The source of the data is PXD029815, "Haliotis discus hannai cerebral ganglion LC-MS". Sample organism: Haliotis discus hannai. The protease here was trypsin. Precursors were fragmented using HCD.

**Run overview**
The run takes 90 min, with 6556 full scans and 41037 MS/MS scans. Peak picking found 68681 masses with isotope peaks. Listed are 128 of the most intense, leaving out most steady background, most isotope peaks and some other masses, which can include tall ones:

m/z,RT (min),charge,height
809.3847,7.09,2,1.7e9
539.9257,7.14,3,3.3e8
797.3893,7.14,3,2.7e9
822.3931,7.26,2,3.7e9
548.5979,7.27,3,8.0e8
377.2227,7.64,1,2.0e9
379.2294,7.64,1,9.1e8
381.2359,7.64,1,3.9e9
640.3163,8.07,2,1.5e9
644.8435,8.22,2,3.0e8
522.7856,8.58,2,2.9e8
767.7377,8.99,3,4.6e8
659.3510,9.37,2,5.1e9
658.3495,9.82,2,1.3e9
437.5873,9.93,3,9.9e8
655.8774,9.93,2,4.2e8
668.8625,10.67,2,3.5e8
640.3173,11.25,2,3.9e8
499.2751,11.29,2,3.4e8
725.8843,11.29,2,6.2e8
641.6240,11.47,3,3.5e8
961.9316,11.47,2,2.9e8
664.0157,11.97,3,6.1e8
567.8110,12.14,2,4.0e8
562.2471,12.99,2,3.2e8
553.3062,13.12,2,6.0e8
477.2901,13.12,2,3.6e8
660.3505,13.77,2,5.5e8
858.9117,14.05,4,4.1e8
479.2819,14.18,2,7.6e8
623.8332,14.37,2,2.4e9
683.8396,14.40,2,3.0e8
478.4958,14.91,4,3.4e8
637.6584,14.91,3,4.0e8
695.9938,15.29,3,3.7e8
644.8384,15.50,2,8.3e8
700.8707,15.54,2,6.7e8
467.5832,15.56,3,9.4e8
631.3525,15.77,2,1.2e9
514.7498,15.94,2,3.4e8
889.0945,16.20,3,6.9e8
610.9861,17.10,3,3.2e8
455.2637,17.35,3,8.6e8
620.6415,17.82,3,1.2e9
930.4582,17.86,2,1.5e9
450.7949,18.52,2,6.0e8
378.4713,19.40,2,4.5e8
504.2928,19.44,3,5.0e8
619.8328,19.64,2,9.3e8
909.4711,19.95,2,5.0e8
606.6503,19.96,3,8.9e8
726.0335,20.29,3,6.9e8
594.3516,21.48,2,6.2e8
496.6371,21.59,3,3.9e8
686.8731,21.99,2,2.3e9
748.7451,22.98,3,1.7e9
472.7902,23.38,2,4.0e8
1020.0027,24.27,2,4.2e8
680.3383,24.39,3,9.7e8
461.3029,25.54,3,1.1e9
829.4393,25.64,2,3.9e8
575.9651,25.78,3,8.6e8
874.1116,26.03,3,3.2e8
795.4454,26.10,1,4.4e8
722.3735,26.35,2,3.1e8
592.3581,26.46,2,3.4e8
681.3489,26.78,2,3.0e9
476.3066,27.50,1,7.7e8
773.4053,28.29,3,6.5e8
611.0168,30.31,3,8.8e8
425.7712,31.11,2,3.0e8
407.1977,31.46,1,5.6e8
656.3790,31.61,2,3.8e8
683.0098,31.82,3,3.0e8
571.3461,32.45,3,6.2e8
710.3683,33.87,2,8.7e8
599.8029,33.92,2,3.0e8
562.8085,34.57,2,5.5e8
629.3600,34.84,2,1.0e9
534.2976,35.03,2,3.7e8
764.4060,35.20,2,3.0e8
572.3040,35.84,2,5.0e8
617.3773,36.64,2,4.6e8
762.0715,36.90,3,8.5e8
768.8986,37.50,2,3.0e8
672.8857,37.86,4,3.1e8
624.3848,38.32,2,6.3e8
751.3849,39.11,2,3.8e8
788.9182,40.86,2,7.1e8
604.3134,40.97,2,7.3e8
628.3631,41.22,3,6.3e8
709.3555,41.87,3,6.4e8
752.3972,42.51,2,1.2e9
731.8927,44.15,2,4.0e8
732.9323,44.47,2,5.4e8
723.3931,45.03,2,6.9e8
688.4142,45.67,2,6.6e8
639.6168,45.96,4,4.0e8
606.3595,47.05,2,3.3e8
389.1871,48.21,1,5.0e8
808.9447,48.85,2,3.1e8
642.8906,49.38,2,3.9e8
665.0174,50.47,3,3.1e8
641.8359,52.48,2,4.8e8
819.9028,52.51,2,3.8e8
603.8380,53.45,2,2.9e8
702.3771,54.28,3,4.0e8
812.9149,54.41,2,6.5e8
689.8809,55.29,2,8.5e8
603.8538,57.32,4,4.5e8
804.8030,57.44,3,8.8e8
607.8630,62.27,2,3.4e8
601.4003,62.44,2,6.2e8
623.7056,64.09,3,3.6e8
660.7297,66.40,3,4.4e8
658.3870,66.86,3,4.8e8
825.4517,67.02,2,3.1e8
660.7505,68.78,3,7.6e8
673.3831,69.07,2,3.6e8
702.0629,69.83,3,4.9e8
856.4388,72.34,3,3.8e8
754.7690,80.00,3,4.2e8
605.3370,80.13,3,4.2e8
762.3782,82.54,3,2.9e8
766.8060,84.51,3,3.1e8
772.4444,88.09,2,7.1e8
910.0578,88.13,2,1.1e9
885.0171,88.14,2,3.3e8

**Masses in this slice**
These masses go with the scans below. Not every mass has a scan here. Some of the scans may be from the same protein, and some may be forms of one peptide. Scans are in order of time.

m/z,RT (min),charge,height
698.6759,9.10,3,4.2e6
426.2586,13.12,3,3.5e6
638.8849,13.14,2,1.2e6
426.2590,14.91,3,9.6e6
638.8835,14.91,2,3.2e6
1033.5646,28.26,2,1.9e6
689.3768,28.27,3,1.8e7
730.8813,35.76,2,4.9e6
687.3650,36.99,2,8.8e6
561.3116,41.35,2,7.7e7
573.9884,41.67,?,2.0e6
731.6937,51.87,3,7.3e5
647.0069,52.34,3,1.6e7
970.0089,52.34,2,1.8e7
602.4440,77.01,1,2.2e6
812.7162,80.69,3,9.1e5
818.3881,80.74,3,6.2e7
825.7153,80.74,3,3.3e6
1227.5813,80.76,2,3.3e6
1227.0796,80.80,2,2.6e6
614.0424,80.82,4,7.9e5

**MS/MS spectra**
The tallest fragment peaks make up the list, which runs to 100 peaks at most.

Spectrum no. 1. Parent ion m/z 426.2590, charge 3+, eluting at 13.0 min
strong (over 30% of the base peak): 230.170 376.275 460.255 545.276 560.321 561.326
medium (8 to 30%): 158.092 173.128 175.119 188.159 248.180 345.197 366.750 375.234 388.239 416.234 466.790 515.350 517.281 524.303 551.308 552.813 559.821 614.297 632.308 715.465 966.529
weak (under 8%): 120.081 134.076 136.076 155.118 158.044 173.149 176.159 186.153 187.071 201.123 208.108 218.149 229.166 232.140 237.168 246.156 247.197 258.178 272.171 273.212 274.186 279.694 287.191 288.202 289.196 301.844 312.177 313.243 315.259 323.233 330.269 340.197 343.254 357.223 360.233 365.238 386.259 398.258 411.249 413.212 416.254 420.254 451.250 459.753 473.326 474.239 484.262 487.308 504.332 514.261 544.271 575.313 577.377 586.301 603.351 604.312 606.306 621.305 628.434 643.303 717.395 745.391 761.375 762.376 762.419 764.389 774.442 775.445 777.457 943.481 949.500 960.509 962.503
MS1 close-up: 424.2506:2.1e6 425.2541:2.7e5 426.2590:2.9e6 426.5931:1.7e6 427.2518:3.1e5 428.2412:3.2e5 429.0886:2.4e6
Sequences that fit: {"(+229.16)-N(+0.98)AESLRK(+229.16)": "99%"}
Protein: Paramyosin (A0A286QYA2, Haliotis discus)
Marked peaks:
intact tag: 230.170
y2-NH3²⁺: 258.178
y3²⁺: 323.233
b1: 345.197
internal SLR: 357.223
y4²⁺: 366.750
y1: 376.275
a2: 388.239
b2: 416.234
parent-H2O³⁺: 420.254
b6²⁺: 451.250
y6²⁺: 466.790
y2-NH3: 515.350
a3: 517.281
b3: 545.276
a4: 604.312
b4-H2O: 614.297
y3-NH3: 628.434
b4: 632.308
y4-NH3: 715.465
a5: 717.395
b5: 745.391

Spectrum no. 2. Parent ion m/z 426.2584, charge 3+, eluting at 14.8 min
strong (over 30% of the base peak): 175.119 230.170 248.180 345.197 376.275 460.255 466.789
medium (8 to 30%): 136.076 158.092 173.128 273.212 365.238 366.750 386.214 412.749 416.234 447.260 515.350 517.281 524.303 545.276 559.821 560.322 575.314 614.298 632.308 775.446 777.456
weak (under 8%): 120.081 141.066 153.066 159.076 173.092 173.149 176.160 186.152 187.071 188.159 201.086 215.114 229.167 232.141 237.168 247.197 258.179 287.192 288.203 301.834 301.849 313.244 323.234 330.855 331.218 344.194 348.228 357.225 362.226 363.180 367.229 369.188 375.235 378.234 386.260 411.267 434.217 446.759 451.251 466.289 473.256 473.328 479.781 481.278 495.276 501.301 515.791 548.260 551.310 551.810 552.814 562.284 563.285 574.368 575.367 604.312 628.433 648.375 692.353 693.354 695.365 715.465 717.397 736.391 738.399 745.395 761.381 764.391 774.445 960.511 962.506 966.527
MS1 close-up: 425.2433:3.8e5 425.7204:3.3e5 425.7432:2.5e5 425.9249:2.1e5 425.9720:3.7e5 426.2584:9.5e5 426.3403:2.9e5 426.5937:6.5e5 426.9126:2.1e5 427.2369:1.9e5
The same precursor as scan 1, but 2 min later. Recurring here: that scan's b3, b4, b5, b6²⁺, y1, y3²⁺, y4²⁺ and y6²⁺.
Sequences that fit: {"(+229.16)-N(+0.98)AESLRK(+229.16)": "99%"}
Protein: Paramyosin (A0A286QYA2, Haliotis discus)
Marked peaks:
intact tag: 230.170
y2-NH3²⁺: 258.179
y3²⁺: 323.234
b1: 345.197
internal SLR: 357.225
y4²⁺: 366.750
y1: 376.275
b2: 416.234
b6²⁺: 451.251
y6²⁺: 466.789
y2-NH3: 515.350
a3: 517.281
b3: 545.276
a4: 604.312
b4-H2O: 614.298
y3-NH3: 628.433
b4: 632.308
y4-NH3: 715.465
a5: 717.397
b5: 745.395

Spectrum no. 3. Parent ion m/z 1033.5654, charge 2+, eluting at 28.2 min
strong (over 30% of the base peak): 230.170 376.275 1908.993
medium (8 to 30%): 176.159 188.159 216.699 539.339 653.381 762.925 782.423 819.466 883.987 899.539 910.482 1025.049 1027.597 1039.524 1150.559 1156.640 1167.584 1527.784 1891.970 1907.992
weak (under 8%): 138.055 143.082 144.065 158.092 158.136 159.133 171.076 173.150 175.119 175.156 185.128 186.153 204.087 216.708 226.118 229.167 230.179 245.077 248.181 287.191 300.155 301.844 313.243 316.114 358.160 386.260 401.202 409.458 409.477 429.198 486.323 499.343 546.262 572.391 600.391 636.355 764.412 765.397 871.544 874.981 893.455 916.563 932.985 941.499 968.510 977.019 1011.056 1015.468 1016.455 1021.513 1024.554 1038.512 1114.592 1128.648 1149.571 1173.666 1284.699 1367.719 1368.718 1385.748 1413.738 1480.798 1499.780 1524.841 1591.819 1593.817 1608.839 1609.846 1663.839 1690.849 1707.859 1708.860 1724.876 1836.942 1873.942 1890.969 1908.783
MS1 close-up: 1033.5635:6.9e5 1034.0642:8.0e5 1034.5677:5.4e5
Sequences that fit: {"LADELK(+229.16)QEQENYK(+229.16)": "99%"}
Protein: Paramyosin (A0A286QYA2, Haliotis discus)
Marked peaks:
b2: 185.128
intact tag: 230.170
internal DE: 245.077
b3: 300.155
internal ADE: 316.114
internal DEL: 358.160
y1: 376.275
a4: 401.202
b4: 429.198
internal K(+229.16)Q: 486.323
y2: 539.339
internal ELK(+229.16): 600.391
y3-NH3: 636.355
y3: 653.381
y8²⁺: 762.925
y4-H2O: 764.412
y4-NH3: 765.397
y4: 782.423
y9²⁺: 819.466
a6: 871.544
y10-H2O²⁺: 874.981
y10²⁺: 883.987
y5-NH3: 893.455
b6: 899.539
y5: 910.482
y11-NH3²⁺: 932.985
y11²⁺: 941.499
y12-NH3²⁺: 968.510
y12²⁺: 977.019
y6-H2O: 1021.513
parent-H2O²⁺: 1024.554
parent-NH3²⁺: 1025.049
b7: 1027.597
y6: 1039.524
a8: 1128.648
y7-H2O: 1149.571
y7-NH3: 1150.559
b8: 1156.640
y7: 1167.584
b9: 1284.699
a10: 1385.748
b10: 1413.738
a11: 1499.780
y8: 1524.841
b11: 1527.784
b12: 1690.849

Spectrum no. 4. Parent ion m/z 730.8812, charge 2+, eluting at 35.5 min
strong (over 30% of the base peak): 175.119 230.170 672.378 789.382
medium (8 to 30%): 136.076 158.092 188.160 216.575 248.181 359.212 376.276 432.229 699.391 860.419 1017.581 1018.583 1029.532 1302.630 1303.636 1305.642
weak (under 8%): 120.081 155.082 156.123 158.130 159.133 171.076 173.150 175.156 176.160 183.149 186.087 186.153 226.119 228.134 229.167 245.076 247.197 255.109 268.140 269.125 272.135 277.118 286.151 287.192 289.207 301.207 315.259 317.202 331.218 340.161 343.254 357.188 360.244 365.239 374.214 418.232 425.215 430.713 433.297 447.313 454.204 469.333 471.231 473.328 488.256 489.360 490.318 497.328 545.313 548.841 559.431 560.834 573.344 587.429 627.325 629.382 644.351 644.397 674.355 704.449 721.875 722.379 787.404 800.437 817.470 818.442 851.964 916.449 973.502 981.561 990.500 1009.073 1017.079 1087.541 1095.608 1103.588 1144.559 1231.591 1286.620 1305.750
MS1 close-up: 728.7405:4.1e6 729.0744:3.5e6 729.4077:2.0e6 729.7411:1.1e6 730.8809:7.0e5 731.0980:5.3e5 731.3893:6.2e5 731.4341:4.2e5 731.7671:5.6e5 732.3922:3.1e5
Sequences that fit: {"(+229.16)-SDLEDAINAQR": "99%"}
Protein: Paramyosin (A0A286QYA2, Haliotis discus)
Marked peaks:
y1-NH3: 158.092
y1: 175.119
intact tag: 230.170
y2-NH3: 286.151
a1: 289.207
b1: 317.202
y3-NH3: 357.188
y3: 374.214
b2: 432.229
y4-NH3: 471.231
y4: 488.256
b3: 545.313
y6: 672.378
b4: 674.355
parent-H2O²⁺: 721.875
parent-H2O²⁺ 13C: 722.379
y7: 787.404
b5: 789.382
b6: 860.419
y8: 916.449
b7: 973.502
y9: 1029.532
b8: 1087.541
y10: 1144.559

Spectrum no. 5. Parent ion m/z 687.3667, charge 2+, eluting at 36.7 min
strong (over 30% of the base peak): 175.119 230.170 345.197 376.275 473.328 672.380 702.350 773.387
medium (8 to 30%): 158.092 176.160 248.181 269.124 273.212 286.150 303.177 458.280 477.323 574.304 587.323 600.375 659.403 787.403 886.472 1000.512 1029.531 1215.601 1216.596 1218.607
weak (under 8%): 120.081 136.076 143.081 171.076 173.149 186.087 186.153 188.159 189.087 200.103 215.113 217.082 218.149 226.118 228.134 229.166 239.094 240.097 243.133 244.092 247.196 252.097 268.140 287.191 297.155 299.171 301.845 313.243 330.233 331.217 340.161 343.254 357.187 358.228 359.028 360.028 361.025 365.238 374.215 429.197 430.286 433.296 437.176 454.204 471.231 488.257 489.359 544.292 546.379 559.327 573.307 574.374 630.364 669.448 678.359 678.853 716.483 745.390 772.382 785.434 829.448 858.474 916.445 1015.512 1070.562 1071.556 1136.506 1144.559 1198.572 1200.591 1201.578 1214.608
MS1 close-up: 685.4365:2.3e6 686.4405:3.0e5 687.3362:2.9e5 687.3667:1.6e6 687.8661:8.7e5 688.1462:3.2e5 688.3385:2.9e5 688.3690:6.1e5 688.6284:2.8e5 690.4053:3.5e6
Against scan 4, this peptide measures about 87.03 Da lighter. Shared peaks include that scan's y1, y3, y4, y6, y7, y8 and y9. Moved by the same mass: that scan's b2 to 345.197 (b1 here), b3 to 458.280 (b2 here), b4 to 587.323 (b3 here), b5 to 702.350 (b4 here), b6 to 773.387 (b5 here).
Sequences that fit: {"(+229.16)-DLEDAINAQR": "99%"}
Protein: Paramyosin (A0A286QYA2, Haliotis discus)
Marked peaks:
y1-NH3: 158.092
y1: 175.119
internal NA: 186.087
internal AQ: 200.103
internal IN: 228.134
intact tag: 230.170
internal LE: 243.133
y2-NH3: 286.150
internal AIN: 299.171
y2: 303.177
b1: 345.197
y3-NH3: 357.187
y3: 374.215
internal LEDA: 429.197
a2: 430.286
b2: 458.280
y4-NH3: 471.231
y4: 488.257
a3: 559.327
b3: 587.323
y6: 672.380
parent-H2O²⁺: 678.359
parent-NH3²⁺: 678.853
b4: 702.350
a5: 745.390
b5: 773.387
y7: 787.403
a6: 858.474
b6: 886.472
y8: 916.445
b7: 1000.512
y9: 1029.531
b8: 1071.556

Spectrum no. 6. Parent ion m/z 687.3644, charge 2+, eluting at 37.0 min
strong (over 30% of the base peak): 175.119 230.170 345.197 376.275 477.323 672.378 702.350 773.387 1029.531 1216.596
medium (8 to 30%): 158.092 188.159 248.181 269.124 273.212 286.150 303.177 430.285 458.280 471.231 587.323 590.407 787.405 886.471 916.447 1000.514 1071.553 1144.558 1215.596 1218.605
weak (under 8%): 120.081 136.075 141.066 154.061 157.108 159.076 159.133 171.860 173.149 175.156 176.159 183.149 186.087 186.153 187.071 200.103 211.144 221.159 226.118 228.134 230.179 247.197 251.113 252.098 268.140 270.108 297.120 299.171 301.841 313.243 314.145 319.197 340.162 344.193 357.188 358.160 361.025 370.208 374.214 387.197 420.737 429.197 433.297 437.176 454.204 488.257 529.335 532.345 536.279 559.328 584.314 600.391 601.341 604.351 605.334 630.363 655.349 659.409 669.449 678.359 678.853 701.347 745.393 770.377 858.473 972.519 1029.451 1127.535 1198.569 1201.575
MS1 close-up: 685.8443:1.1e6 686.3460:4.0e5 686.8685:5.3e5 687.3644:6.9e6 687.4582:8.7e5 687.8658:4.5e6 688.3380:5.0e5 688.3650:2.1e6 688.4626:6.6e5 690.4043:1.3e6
Same precursor as scan 5 and at about the same time. Recurring here: that scan's y1, y2, y3, y4, y6, y7, y8 and y9.
Sequences that fit: {"(+229.16)-DLEDAINAQR": "99%"}
Protein: Paramyosin (A0A286QYA2, Haliotis discus)
Marked peaks:
y1-H2O: 157.108
y1-NH3: 158.092
internal DA-CO: 159.076
y1: 175.119
internal NA: 186.087
internal DA: 187.071
internal AQ: 200.103
internal IN: 228.134
intact tag: 230.170
y2-NH3: 286.150
internal AIN: 299.171
y2: 303.177
internal NAQ: 314.145
b1: 345.197
y3-NH3: 357.188
internal LED: 358.160
internal AINA: 370.208
y3: 374.214
internal LEDA: 429.197
a2: 430.285
b2: 458.280
y4-NH3: 471.231
y4: 488.257
a3: 559.328
y5-NH3: 584.314
b3: 587.323
y5: 601.341
y6-NH3: 655.349
y6: 672.378
parent-H2O²⁺: 678.359
parent-NH3²⁺: 678.853
b4: 702.350
a5: 745.393
y7-NH3: 770.377
b5: 773.387
y7: 787.405
a6: 858.473
b6: 886.471
y8: 916.447
a7: 972.519
b7: 1000.514
y9: 1029.531
b8: 1071.553

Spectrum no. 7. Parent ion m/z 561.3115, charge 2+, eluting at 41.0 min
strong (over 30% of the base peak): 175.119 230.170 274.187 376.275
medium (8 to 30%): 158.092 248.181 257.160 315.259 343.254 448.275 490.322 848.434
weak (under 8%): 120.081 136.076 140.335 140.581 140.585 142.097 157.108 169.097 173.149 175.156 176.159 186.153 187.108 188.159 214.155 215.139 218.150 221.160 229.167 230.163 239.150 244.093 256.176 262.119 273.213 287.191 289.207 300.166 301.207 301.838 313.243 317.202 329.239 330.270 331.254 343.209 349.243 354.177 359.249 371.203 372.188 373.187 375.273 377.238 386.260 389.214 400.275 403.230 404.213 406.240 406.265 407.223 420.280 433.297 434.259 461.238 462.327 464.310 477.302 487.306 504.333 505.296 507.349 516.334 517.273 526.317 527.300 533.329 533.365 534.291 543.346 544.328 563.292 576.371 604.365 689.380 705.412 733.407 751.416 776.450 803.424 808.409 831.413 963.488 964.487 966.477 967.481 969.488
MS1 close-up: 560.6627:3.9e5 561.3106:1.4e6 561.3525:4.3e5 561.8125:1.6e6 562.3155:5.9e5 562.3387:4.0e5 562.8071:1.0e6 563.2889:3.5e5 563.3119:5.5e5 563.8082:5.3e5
Sequences that fit: {"(+229.16)-LFNEN(+0.98)VR": "99%"}
Protein: Paramyosin (A0A286QYA2, Haliotis discus)
Marked peaks:
immonium F: 120.081
y1-H2O: 157.108
y1-NH3: 158.092
y1: 175.119
intact tag: 230.170
internal NE: 244.093
y2-H2O: 256.176
y2-NH3: 257.160
internal FN: 262.119
y2: 274.187
a1: 315.259
b1: 343.254
y3-H2O: 371.203
y3-NH3: 372.188
y3: 389.214
a2: 462.327
b2: 490.322
a3: 576.371
b3: 604.365
a4: 705.412
b4: 733.407
b5-NH3: 831.413
b5: 848.434

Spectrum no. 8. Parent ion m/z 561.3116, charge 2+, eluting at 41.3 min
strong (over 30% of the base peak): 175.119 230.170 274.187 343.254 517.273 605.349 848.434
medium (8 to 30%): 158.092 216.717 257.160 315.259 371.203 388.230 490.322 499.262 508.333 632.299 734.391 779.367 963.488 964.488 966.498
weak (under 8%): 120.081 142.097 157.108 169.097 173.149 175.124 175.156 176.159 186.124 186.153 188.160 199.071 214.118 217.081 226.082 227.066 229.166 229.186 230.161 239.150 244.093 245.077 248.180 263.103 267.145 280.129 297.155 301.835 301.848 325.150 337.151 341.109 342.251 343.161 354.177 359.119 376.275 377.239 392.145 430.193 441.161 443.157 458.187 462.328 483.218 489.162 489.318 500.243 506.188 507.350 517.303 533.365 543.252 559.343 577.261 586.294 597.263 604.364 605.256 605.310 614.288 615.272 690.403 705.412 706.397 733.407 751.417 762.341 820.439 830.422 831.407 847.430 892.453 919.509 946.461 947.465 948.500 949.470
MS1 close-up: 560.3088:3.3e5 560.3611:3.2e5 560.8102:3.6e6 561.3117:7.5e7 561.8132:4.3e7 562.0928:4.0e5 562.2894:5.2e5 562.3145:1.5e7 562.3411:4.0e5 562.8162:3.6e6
Same precursor as scan 7 and at about the same time. A modification may sit on another residue here, which would move the fragments between the two sites. Recurring here: that scan's b1, b2, b5, y1 and y2.
Sequences that fit: {"(+229.16)-LFN(+0.98)ENVR": "99%"}
Protein: Paramyosin (A0A286QYA2, Haliotis discus)
Marked peaks:
immonium F: 120.081
y1-H2O: 157.108
y1-NH3: 158.092
y1: 175.119
internal NV-CO: 186.124
internal NV: 214.118
internal N(+0.98)E-CO: 217.081
internal EN-H2O: 226.082
internal N(+0.98)E-H2O: 227.066
intact tag: 230.170
internal EN: 244.093
internal N(+0.98)E: 245.077
y2-NH3: 257.160
internal FN(+0.98): 263.103
y2: 274.187
a1: 315.259
internal ENV-H2O: 325.150
internal N(+0.98)EN-H2O: 341.109
internal ENV: 343.161
b1: 343.254
internal N(+0.98)EN: 359.119
y3-NH3: 371.203
y3: 388.230
internal FN(+0.98)E: 392.145
internal N(+0.98)ENV: 458.187
a2: 462.328
b2: 490.322
y4-H2O: 499.262
y4-NH3: 500.243
internal FN(+0.98)EN: 506.188
y4: 517.273
b3: 605.349
y5-H2O: 614.288
y5-NH3: 615.272
y5: 632.299
a4: 706.397
b4: 734.391
y6-NH3: 762.341
y6: 779.367
a5: 820.439
b5-H2O: 830.422
b5-NH3: 831.407
b5: 848.434

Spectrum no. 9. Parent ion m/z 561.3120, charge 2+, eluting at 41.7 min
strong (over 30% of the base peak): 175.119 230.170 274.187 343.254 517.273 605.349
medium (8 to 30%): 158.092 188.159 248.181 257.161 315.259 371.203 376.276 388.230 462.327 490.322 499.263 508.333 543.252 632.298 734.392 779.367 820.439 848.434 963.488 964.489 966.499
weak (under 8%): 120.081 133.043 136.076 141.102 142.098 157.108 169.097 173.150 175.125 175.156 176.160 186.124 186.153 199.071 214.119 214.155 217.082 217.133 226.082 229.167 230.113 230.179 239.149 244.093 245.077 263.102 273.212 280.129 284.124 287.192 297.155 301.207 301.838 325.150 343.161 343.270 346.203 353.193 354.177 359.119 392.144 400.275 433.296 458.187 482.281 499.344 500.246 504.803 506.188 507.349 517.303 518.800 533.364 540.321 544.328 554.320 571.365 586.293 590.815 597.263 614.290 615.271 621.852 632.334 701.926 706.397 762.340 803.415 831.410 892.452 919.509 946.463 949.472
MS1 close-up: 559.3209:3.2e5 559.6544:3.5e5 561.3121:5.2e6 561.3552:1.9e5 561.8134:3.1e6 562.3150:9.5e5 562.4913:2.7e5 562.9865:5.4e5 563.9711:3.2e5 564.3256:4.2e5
Same precursor as scan 8 and at about the same time. The peaks in common include that scan's b4, b5, y1, y2, y3, y4, y5 and y6.
Sequences that fit: {"(+229.16)-LFN(+0.98)ENVR": "99%"}
Protein: Paramyosin (A0A286QYA2, Haliotis discus)
Marked peaks:
immonium F: 120.081
y1-H2O: 157.108
y1-NH3: 158.092
y1: 175.119
internal NV-CO: 186.124
internal NV: 214.119
internal N(+0.98)E-CO: 217.082
internal EN-H2O: 226.082
intact tag: 230.170
internal EN: 244.093
internal N(+0.98)E: 245.077
y2-NH3: 257.161
internal FN(+0.98): 263.102
y2: 274.187
a1: 315.259
internal ENV-H2O: 325.150
internal ENV: 343.161
b1: 343.254
internal N(+0.98)EN: 359.119
y3-NH3: 371.203
y3: 388.230
internal FN(+0.98)E: 392.144
internal N(+0.98)ENV: 458.187
a2: 462.327
b2: 490.322
y4-H2O: 499.263
y4-NH3: 500.246
internal FN(+0.98)EN: 506.188
y4: 517.273
b3: 605.349
y5-H2O: 614.290
y5-NH3: 615.271
y5: 632.298
a4: 706.397
b4: 734.392
y6-NH3: 762.340
y6: 779.367
a5: 820.439
b5-NH3: 831.410
b5: 848.434

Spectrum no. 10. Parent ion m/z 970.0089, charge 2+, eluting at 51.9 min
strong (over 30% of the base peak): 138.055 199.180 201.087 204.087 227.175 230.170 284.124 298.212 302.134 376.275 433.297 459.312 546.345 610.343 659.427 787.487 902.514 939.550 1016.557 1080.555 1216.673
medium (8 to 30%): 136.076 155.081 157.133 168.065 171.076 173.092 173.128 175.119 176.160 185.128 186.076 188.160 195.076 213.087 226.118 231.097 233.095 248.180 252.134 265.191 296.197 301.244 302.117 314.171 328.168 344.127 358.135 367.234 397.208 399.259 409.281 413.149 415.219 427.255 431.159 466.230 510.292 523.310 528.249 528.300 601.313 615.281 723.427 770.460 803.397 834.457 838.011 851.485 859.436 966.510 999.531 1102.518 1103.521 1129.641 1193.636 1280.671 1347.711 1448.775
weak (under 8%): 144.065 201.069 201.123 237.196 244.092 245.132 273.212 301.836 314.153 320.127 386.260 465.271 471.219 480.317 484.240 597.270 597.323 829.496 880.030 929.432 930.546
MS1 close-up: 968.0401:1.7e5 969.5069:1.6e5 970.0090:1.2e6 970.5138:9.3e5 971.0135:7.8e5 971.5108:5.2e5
Sequences that fit: {"ILAETMSINDQLSM(+15.99)K(+229.16)": "99%"}
Protein: Paramyosin (A0A286QYA2, Haliotis discus)
Marked peaks:
a2: 199.180
b2: 227.175
intact tag: 230.170
internal AET-H2O: 284.124
b3: 298.212
internal TMS-H2O: 302.117
internal AET: 302.134
internal LAE: 314.171
internal TMS: 320.127
internal NDQ: 358.135
y1: 376.275
a4: 399.259
internal LAET: 415.219
b4: 427.255
y2-CH4SO: 459.312
internal INDQ: 471.219
b5-H2O: 510.292
y2: 523.310
b5: 528.300
y3-CH4SO: 546.345
y8²⁺: 597.323
y3: 610.343
y4-CH4SO: 659.427
y4: 723.427
y5-CH4SO: 787.487
y5-NH3: 834.457
y5: 851.485
y6-CH4SO: 902.514
y6: 966.510
y7-CH4SO: 1016.557
y7: 1080.555
y8-CH4SO: 1129.641
y8: 1193.636
y9-CH4SO: 1216.673
y9: 1280.671
y10-CH4SO: 1347.711

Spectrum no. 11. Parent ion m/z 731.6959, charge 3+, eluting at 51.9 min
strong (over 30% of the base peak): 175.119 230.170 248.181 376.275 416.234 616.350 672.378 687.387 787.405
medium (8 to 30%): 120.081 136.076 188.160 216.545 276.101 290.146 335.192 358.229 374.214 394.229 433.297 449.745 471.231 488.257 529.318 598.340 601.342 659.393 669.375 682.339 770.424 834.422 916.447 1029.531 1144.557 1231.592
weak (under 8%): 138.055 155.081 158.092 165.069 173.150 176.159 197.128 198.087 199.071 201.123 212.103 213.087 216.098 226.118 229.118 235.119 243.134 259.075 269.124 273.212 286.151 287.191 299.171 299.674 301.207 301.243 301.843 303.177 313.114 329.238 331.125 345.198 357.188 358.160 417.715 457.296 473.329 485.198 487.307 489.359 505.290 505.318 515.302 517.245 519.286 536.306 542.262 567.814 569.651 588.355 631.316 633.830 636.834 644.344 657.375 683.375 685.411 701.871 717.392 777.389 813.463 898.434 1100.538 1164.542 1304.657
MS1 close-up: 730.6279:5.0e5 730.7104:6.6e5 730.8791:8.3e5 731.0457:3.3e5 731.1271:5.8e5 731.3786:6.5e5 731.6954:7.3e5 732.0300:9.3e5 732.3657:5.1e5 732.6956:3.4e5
Compared with scan 4, this peptide measures about 732.32 Da heavier. The peaks in common include that scan's y1, y3, y4, y6, y7, y8, y9 and y10. Shifted by that mass: that scan's b2 to 1164.542 (b9 here).
Sequences that fit: {"(+229.16)-ADISAM(+15.99)QSDLEDAINAQR": "99%"}
Protein: Paramyosin (A0A286QYA2, Haliotis discus)
Marked peaks:
y1-NH3: 158.092
y1: 175.119
internal QS-H2O: 198.087
internal IS: 201.123
internal QS: 216.098
internal DI: 229.118
intact tag: 230.170
internal LE: 243.134
a1: 273.212
internal M(+15.99)Q: 276.101
y2-NH3: 286.151
internal AIN: 299.171
b1: 301.207
y2: 303.177
internal QSD-H2O: 313.114
internal QSD: 331.125
y3-NH3: 357.188
internal DLE: 358.160
y3: 374.214
b2: 416.234
y4-NH3: 471.231
y4: 488.257
b3: 529.318
a4: 588.355
b4-H2O: 598.340
y5: 601.342
b4: 616.350
a5: 659.393
b5-H2O: 669.375
y6: 672.378
b5: 687.387
b6-CH4SO: 770.424
y7: 787.405
b6: 834.422
y8-H2O: 898.434
y8: 916.447
y9: 1029.531
b9-CH4SO: 1100.538
y10: 1144.557
b9: 1164.542
y11: 1231.592

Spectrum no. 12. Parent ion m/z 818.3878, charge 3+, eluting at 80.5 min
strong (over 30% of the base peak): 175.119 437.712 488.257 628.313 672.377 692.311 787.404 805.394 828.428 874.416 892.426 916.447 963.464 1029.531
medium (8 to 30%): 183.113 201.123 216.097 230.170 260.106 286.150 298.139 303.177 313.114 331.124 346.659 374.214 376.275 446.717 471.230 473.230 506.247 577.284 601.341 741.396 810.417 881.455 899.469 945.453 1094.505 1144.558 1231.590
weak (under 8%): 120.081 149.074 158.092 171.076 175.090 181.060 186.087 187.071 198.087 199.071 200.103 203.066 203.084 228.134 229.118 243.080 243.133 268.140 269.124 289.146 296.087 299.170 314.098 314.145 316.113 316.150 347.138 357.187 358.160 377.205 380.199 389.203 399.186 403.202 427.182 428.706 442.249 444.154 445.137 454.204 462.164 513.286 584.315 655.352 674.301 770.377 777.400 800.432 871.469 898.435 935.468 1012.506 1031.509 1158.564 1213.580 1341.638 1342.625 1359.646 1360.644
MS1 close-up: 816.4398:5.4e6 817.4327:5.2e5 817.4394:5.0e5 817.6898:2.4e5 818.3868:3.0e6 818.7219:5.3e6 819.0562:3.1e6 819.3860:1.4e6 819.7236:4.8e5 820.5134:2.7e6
Relative to scan 11, the neutral mass is about 260.08 Da heavier. Recurring here: scan 11's y4, y5, y6, y7, y8, y9, y10 and y11. Moved by the same mass: that scan's b6 to 1094.505 (b8 here).
Sequences that fit: {"(+229.16)-M(+15.99)EADISAMQSDLEDAINAQR": "99%"}
Protein: Paramyosin (A0A286QYA2, Haliotis discus)
Marked peaks:
y1-NH3: 158.092
internal AM-CO: 175.090
y1: 175.119
internal IS-H2O: 183.113
internal NA: 186.087
internal AD: 187.071
internal QS-H2O: 198.087
internal AQ: 200.103
internal IS: 201.123
internal SD: 203.066
internal AM: 203.084
internal QS: 216.097
internal IN: 228.134
internal DI: 229.118
intact tag: 230.170
internal LE: 243.133
internal MQ: 260.106
y2-NH3: 286.150
internal DIS-H2O: 298.139
internal AIN: 299.170
y2: 303.177
internal QSD-H2O: 313.114
internal NAQ: 314.145
internal EAD: 316.113
internal DIS: 316.150
internal QSD: 331.124
internal MQS: 347.138
y3-NH3: 357.187
internal DLE: 358.160
y3: 374.214
b1: 377.205
internal ISAM: 403.202
b2-CH4SO: 442.249
internal MQSD: 462.164
y4-NH3: 471.230
y4: 488.257
b2: 506.247
b3-CH4SO: 513.286
b3: 577.284
y5-NH3: 584.315
y5: 601.341
b4-CH4SO: 628.313
y6-NH3: 655.352
y6: 672.377
b4-H2O: 674.301
b4: 692.311
b5-CH4SO: 741.396
y7-NH3: 770.377
a5: 777.400
y7: 787.404
b5: 805.394
b6-CH4SO: 828.428
b6-H2O: 874.416
b6: 892.426
y8-H2O: 898.435
b7-CH4SO: 899.469
y8: 916.447
a7: 935.468
b7-H2O: 945.453
b7: 963.464
y9-NH3: 1012.506
y9: 1029.531
b8: 1094.505
y10: 1144.558
b9-CH4SO: 1158.564
y11-H2O: 1213.580
y11: 1231.590
y12-H2O: 1341.638
y12-NH3: 1342.625
y12: 1359.646
y12 13C: 1360.644

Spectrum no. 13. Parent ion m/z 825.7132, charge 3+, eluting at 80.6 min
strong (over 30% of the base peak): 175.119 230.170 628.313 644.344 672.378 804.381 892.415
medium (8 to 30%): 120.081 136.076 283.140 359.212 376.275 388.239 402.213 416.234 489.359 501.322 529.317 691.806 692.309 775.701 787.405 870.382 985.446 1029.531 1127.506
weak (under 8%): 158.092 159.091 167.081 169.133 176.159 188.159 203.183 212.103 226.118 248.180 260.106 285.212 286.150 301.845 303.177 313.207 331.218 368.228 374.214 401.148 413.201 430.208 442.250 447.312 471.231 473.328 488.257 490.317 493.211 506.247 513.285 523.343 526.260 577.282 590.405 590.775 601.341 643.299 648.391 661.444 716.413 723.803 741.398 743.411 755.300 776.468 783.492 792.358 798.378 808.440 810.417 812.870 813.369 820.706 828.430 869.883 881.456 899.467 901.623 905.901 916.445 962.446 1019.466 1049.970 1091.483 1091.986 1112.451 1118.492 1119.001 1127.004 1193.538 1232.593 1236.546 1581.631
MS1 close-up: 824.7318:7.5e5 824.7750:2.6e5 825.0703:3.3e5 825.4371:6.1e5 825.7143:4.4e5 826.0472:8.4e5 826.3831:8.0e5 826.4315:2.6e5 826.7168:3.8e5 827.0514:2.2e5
Against scan 12, this peptide measures about 21.98 Da heavier. Recurring here: scan 12's y2, y3, y4, y5, y6, y7, y8 and y9.
Sequences that fit: {"(+229.16)-M(+15.99)EADISAMQSDLEDAINAQR plus a sodium ion in place of a proton (+21.982 Da), site not determined": "90%"}
Protein: Paramyosin (A0A286QYA2, Haliotis discus)
Marked peaks:
y1-NH3: 158.092
y1: 175.119
intact tag: 230.170
y2-NH3: 286.150
y2: 303.177
y3: 374.214
b2-CH4SO: 442.250
y4-NH3: 471.231
y4: 488.257
b2: 506.247
b3-CH4SO: 513.285
b3: 577.282
y5: 601.341
b4-CH4SO: 628.313
y6: 672.378
b4: 692.309
b5-CH4SO: 741.398
y7: 787.405
y14²⁺: 792.358
parent-CH4SO³⁺: 804.381
b6-CH4SO: 828.430
b7-CH4SO: 899.467
y8: 916.445
y18²⁺: 985.446
y9: 1029.531
y19²⁺: 1049.970
y11-NH3: 1236.546

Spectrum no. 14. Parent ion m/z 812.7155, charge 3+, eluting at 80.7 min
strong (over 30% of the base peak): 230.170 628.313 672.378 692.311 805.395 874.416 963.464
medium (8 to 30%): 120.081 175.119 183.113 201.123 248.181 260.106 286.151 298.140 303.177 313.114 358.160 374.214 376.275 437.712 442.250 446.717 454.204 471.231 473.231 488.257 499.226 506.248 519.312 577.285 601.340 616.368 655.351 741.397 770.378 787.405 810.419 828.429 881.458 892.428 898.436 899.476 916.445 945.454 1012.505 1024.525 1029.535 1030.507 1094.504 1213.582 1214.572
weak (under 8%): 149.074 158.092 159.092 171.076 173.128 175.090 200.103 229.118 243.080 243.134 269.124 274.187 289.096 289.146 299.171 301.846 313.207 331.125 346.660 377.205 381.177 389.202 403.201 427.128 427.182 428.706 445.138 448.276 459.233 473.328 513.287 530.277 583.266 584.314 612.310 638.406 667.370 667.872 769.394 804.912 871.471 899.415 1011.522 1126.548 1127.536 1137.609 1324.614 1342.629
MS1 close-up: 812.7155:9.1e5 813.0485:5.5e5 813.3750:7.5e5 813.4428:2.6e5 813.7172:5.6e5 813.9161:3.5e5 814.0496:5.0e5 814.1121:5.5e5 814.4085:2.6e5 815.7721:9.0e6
Sequences that fit: none found

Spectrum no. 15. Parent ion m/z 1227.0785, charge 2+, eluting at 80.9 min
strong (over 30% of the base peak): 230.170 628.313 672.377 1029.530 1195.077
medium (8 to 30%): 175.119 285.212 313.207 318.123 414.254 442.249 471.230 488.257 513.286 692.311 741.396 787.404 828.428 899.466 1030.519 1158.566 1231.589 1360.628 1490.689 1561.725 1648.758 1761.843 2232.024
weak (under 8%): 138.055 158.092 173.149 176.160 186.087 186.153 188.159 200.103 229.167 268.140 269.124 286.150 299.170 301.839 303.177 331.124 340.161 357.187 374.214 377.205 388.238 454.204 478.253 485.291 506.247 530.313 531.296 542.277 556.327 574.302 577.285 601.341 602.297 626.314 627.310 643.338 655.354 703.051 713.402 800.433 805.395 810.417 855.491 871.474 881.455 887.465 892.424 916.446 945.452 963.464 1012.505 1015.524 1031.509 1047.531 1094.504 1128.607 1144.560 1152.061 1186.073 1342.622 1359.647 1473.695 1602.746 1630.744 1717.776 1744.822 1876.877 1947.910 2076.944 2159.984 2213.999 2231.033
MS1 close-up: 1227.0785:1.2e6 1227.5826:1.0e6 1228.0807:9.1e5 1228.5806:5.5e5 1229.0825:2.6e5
The same neutral mass as scan 12, at another charge and at about the same time. Shared peaks include scan 12's y5, y6, y7, y8, y9, y10, y11 and y12.
Sequences that fit: {"(+229.16)-M(+15.99)EADISAMQSDLEDAINAQR": "99%"}
Protein: Paramyosin (A0A286QYA2, Haliotis discus)
Marked peaks:
y1-NH3: 158.092
y1: 175.119
internal NA: 186.087
internal AQ: 200.103
intact tag: 230.170
y2-NH3: 286.150
internal AIN: 299.170
y2: 303.177
internal QSD: 331.124
y3-NH3: 357.187
y3: 374.214
b1: 377.205
b2-CH4SO: 442.249
y4-NH3: 471.230
a2: 478.253
y4: 488.257
b2: 506.247
b3-CH4SO: 513.286
b3: 577.285
y5: 601.341
b4-CH4SO: 628.313
y6-NH3: 655.354
y6: 672.377
b4: 692.311
b5-CH4SO: 741.396
y7: 787.404
b5: 805.395
b6-CH4SO: 828.428
b6: 892.424
b7-CH4SO: 899.466
y8: 916.446
b7-H2O: 945.452
b7: 963.464
y9-NH3: 1012.505
y9: 1029.530
b8: 1094.504
y10: 1144.560
b9-CH4SO: 1158.566
parent-CH4SO²⁺: 1195.077
y11: 1231.589
y12-NH3: 1342.622
y12: 1359.647
b11-CH4SO: 1360.628
y13: 1490.689
y14: 1561.725
b13-CH4SO: 1602.746
y15-H2O: 1630.744
y15: 1648.758
b14-CH4SO: 1717.776
y16-NH3: 1744.822
y16: 1761.843
y17: 1876.877
y18: 1947.910
y19: 2076.944

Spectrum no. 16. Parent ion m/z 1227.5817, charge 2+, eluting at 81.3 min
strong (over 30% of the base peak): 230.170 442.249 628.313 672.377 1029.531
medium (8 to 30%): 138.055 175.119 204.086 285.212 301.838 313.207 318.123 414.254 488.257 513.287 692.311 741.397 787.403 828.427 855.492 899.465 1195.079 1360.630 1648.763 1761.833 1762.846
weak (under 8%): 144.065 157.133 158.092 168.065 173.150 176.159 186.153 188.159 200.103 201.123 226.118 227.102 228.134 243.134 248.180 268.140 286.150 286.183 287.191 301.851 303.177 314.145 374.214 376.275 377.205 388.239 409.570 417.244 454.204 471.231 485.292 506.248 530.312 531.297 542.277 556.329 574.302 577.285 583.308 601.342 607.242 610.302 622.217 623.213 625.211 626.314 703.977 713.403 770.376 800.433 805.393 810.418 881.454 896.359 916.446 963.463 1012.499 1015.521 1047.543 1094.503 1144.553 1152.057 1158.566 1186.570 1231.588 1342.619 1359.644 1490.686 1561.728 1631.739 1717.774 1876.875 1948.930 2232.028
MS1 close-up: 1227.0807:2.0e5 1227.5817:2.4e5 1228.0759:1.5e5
Sequences that fit: {"(+229.16)-M(+15.99)EADISAMQSDLEDAINAQR via the M+1 peak": "99%"}
Protein: Paramyosin (A0A286QYA2, Haliotis discus)
Marked peaks:
y1-NH3: 158.092
y1: 175.119
intact tag: 230.170
y2-NH3: 286.150
y2: 303.177
internal NAQ: 314.145
y3: 374.214
b1: 377.205
b2-CH4SO: 442.249
y4-NH3: 471.231
y4: 488.257
b2: 506.248
b3-CH4SO: 513.287
b3: 577.285
y5: 601.342
b4-CH4SO: 628.313
y6: 672.377
b4: 692.311
b5-CH4SO: 741.397
y7-NH3: 770.376
y7: 787.403
b5: 805.393
b6-CH4SO: 828.427
b7-CH4SO: 899.465
y8: 916.446
b7: 963.463
y9-NH3: 1012.499
y9: 1029.531
b8: 1094.503
y10: 1144.553
b9-CH4SO: 1158.566
parent-CH4SO²⁺: 1195.079
y11: 1231.588
y12-NH3: 1342.619
y12: 1359.644
b11-CH4SO: 1360.630
y13: 1490.686
y14: 1561.728
y15-NH3: 1631.739
y15: 1648.763
b14-CH4SO: 1717.774
y16: 1761.833
y16 13C: 1762.846
y17: 1876.875

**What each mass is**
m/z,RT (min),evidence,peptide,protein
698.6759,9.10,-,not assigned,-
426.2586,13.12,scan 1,(+229.16)-N(+0.98)AESLRK(+229.16),Paramyosin (A0A286QYA2)
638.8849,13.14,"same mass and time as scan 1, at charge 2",(+229.16)-N(+0.98)AESLRK(+229.16),Paramyosin (A0A286QYA2)
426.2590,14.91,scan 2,(+229.16)-N(+0.98)AESLRK(+229.16),Paramyosin (A0A286QYA2)
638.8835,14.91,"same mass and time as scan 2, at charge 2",(+229.16)-N(+0.98)AESLRK(+229.16),Paramyosin (A0A286QYA2)
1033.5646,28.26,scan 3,LADELK(+229.16)QEQENYK(+229.16),Paramyosin (A0A286QYA2)
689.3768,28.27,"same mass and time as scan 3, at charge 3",LADELK(+229.16)QEQENYK(+229.16),Paramyosin (A0A286QYA2)
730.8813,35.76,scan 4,(+229.16)-SDLEDAINAQR,Paramyosin (A0A286QYA2)
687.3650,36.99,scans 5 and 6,(+229.16)-DLEDAINAQR,Paramyosin (A0A286QYA2)
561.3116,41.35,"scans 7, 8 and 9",(+229.16)-LFN(+0.98)ENVR,Paramyosin (A0A286QYA2)
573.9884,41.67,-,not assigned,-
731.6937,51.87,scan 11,(+229.16)-ADISAM(+15.99)QSDLEDAINAQR,Paramyosin (A0A286QYA2)
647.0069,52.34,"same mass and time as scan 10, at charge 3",ILAETMSINDQLSM(+15.99)K(+229.16),Paramyosin (A0A286QYA2)
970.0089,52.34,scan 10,ILAETMSINDQLSM(+15.99)K(+229.16),Paramyosin (A0A286QYA2)
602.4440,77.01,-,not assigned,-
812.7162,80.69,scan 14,not assigned,-
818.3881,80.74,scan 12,(+229.16)-M(+15.99)EADISAMQSDLEDAINAQR,Paramyosin (A0A286QYA2)
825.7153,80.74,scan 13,(+229.16)-M(+15.99)EADISAMQSDLEDAINAQR with a sodium ion in place of a proton (+21.982 Da); the site is not settled,Paramyosin (A0A286QYA2)
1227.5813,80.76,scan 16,(+229.16)-M(+15.99)EADISAMQSDLEDAINAQR via the M+1 peak,Paramyosin (A0A286QYA2)
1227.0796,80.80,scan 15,(+229.16)-M(+15.99)EADISAMQSDLEDAINAQR,Paramyosin (A0A286QYA2)
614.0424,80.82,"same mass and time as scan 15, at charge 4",(+229.16)-M(+15.99)EADISAMQSDLEDAINAQR,Paramyosin (A0A286QYA2)

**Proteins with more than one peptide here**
- Scans 1, 2, 3, 4, 5, 6, 7, 8, 9, 10, 11, 12, 13, 15 and 16: 8 peptides of Paramyosin (A0A286QYA2, Haliotis discus). These scans cover residues 653-672, 681-707 and 783-797 of its 860 residues.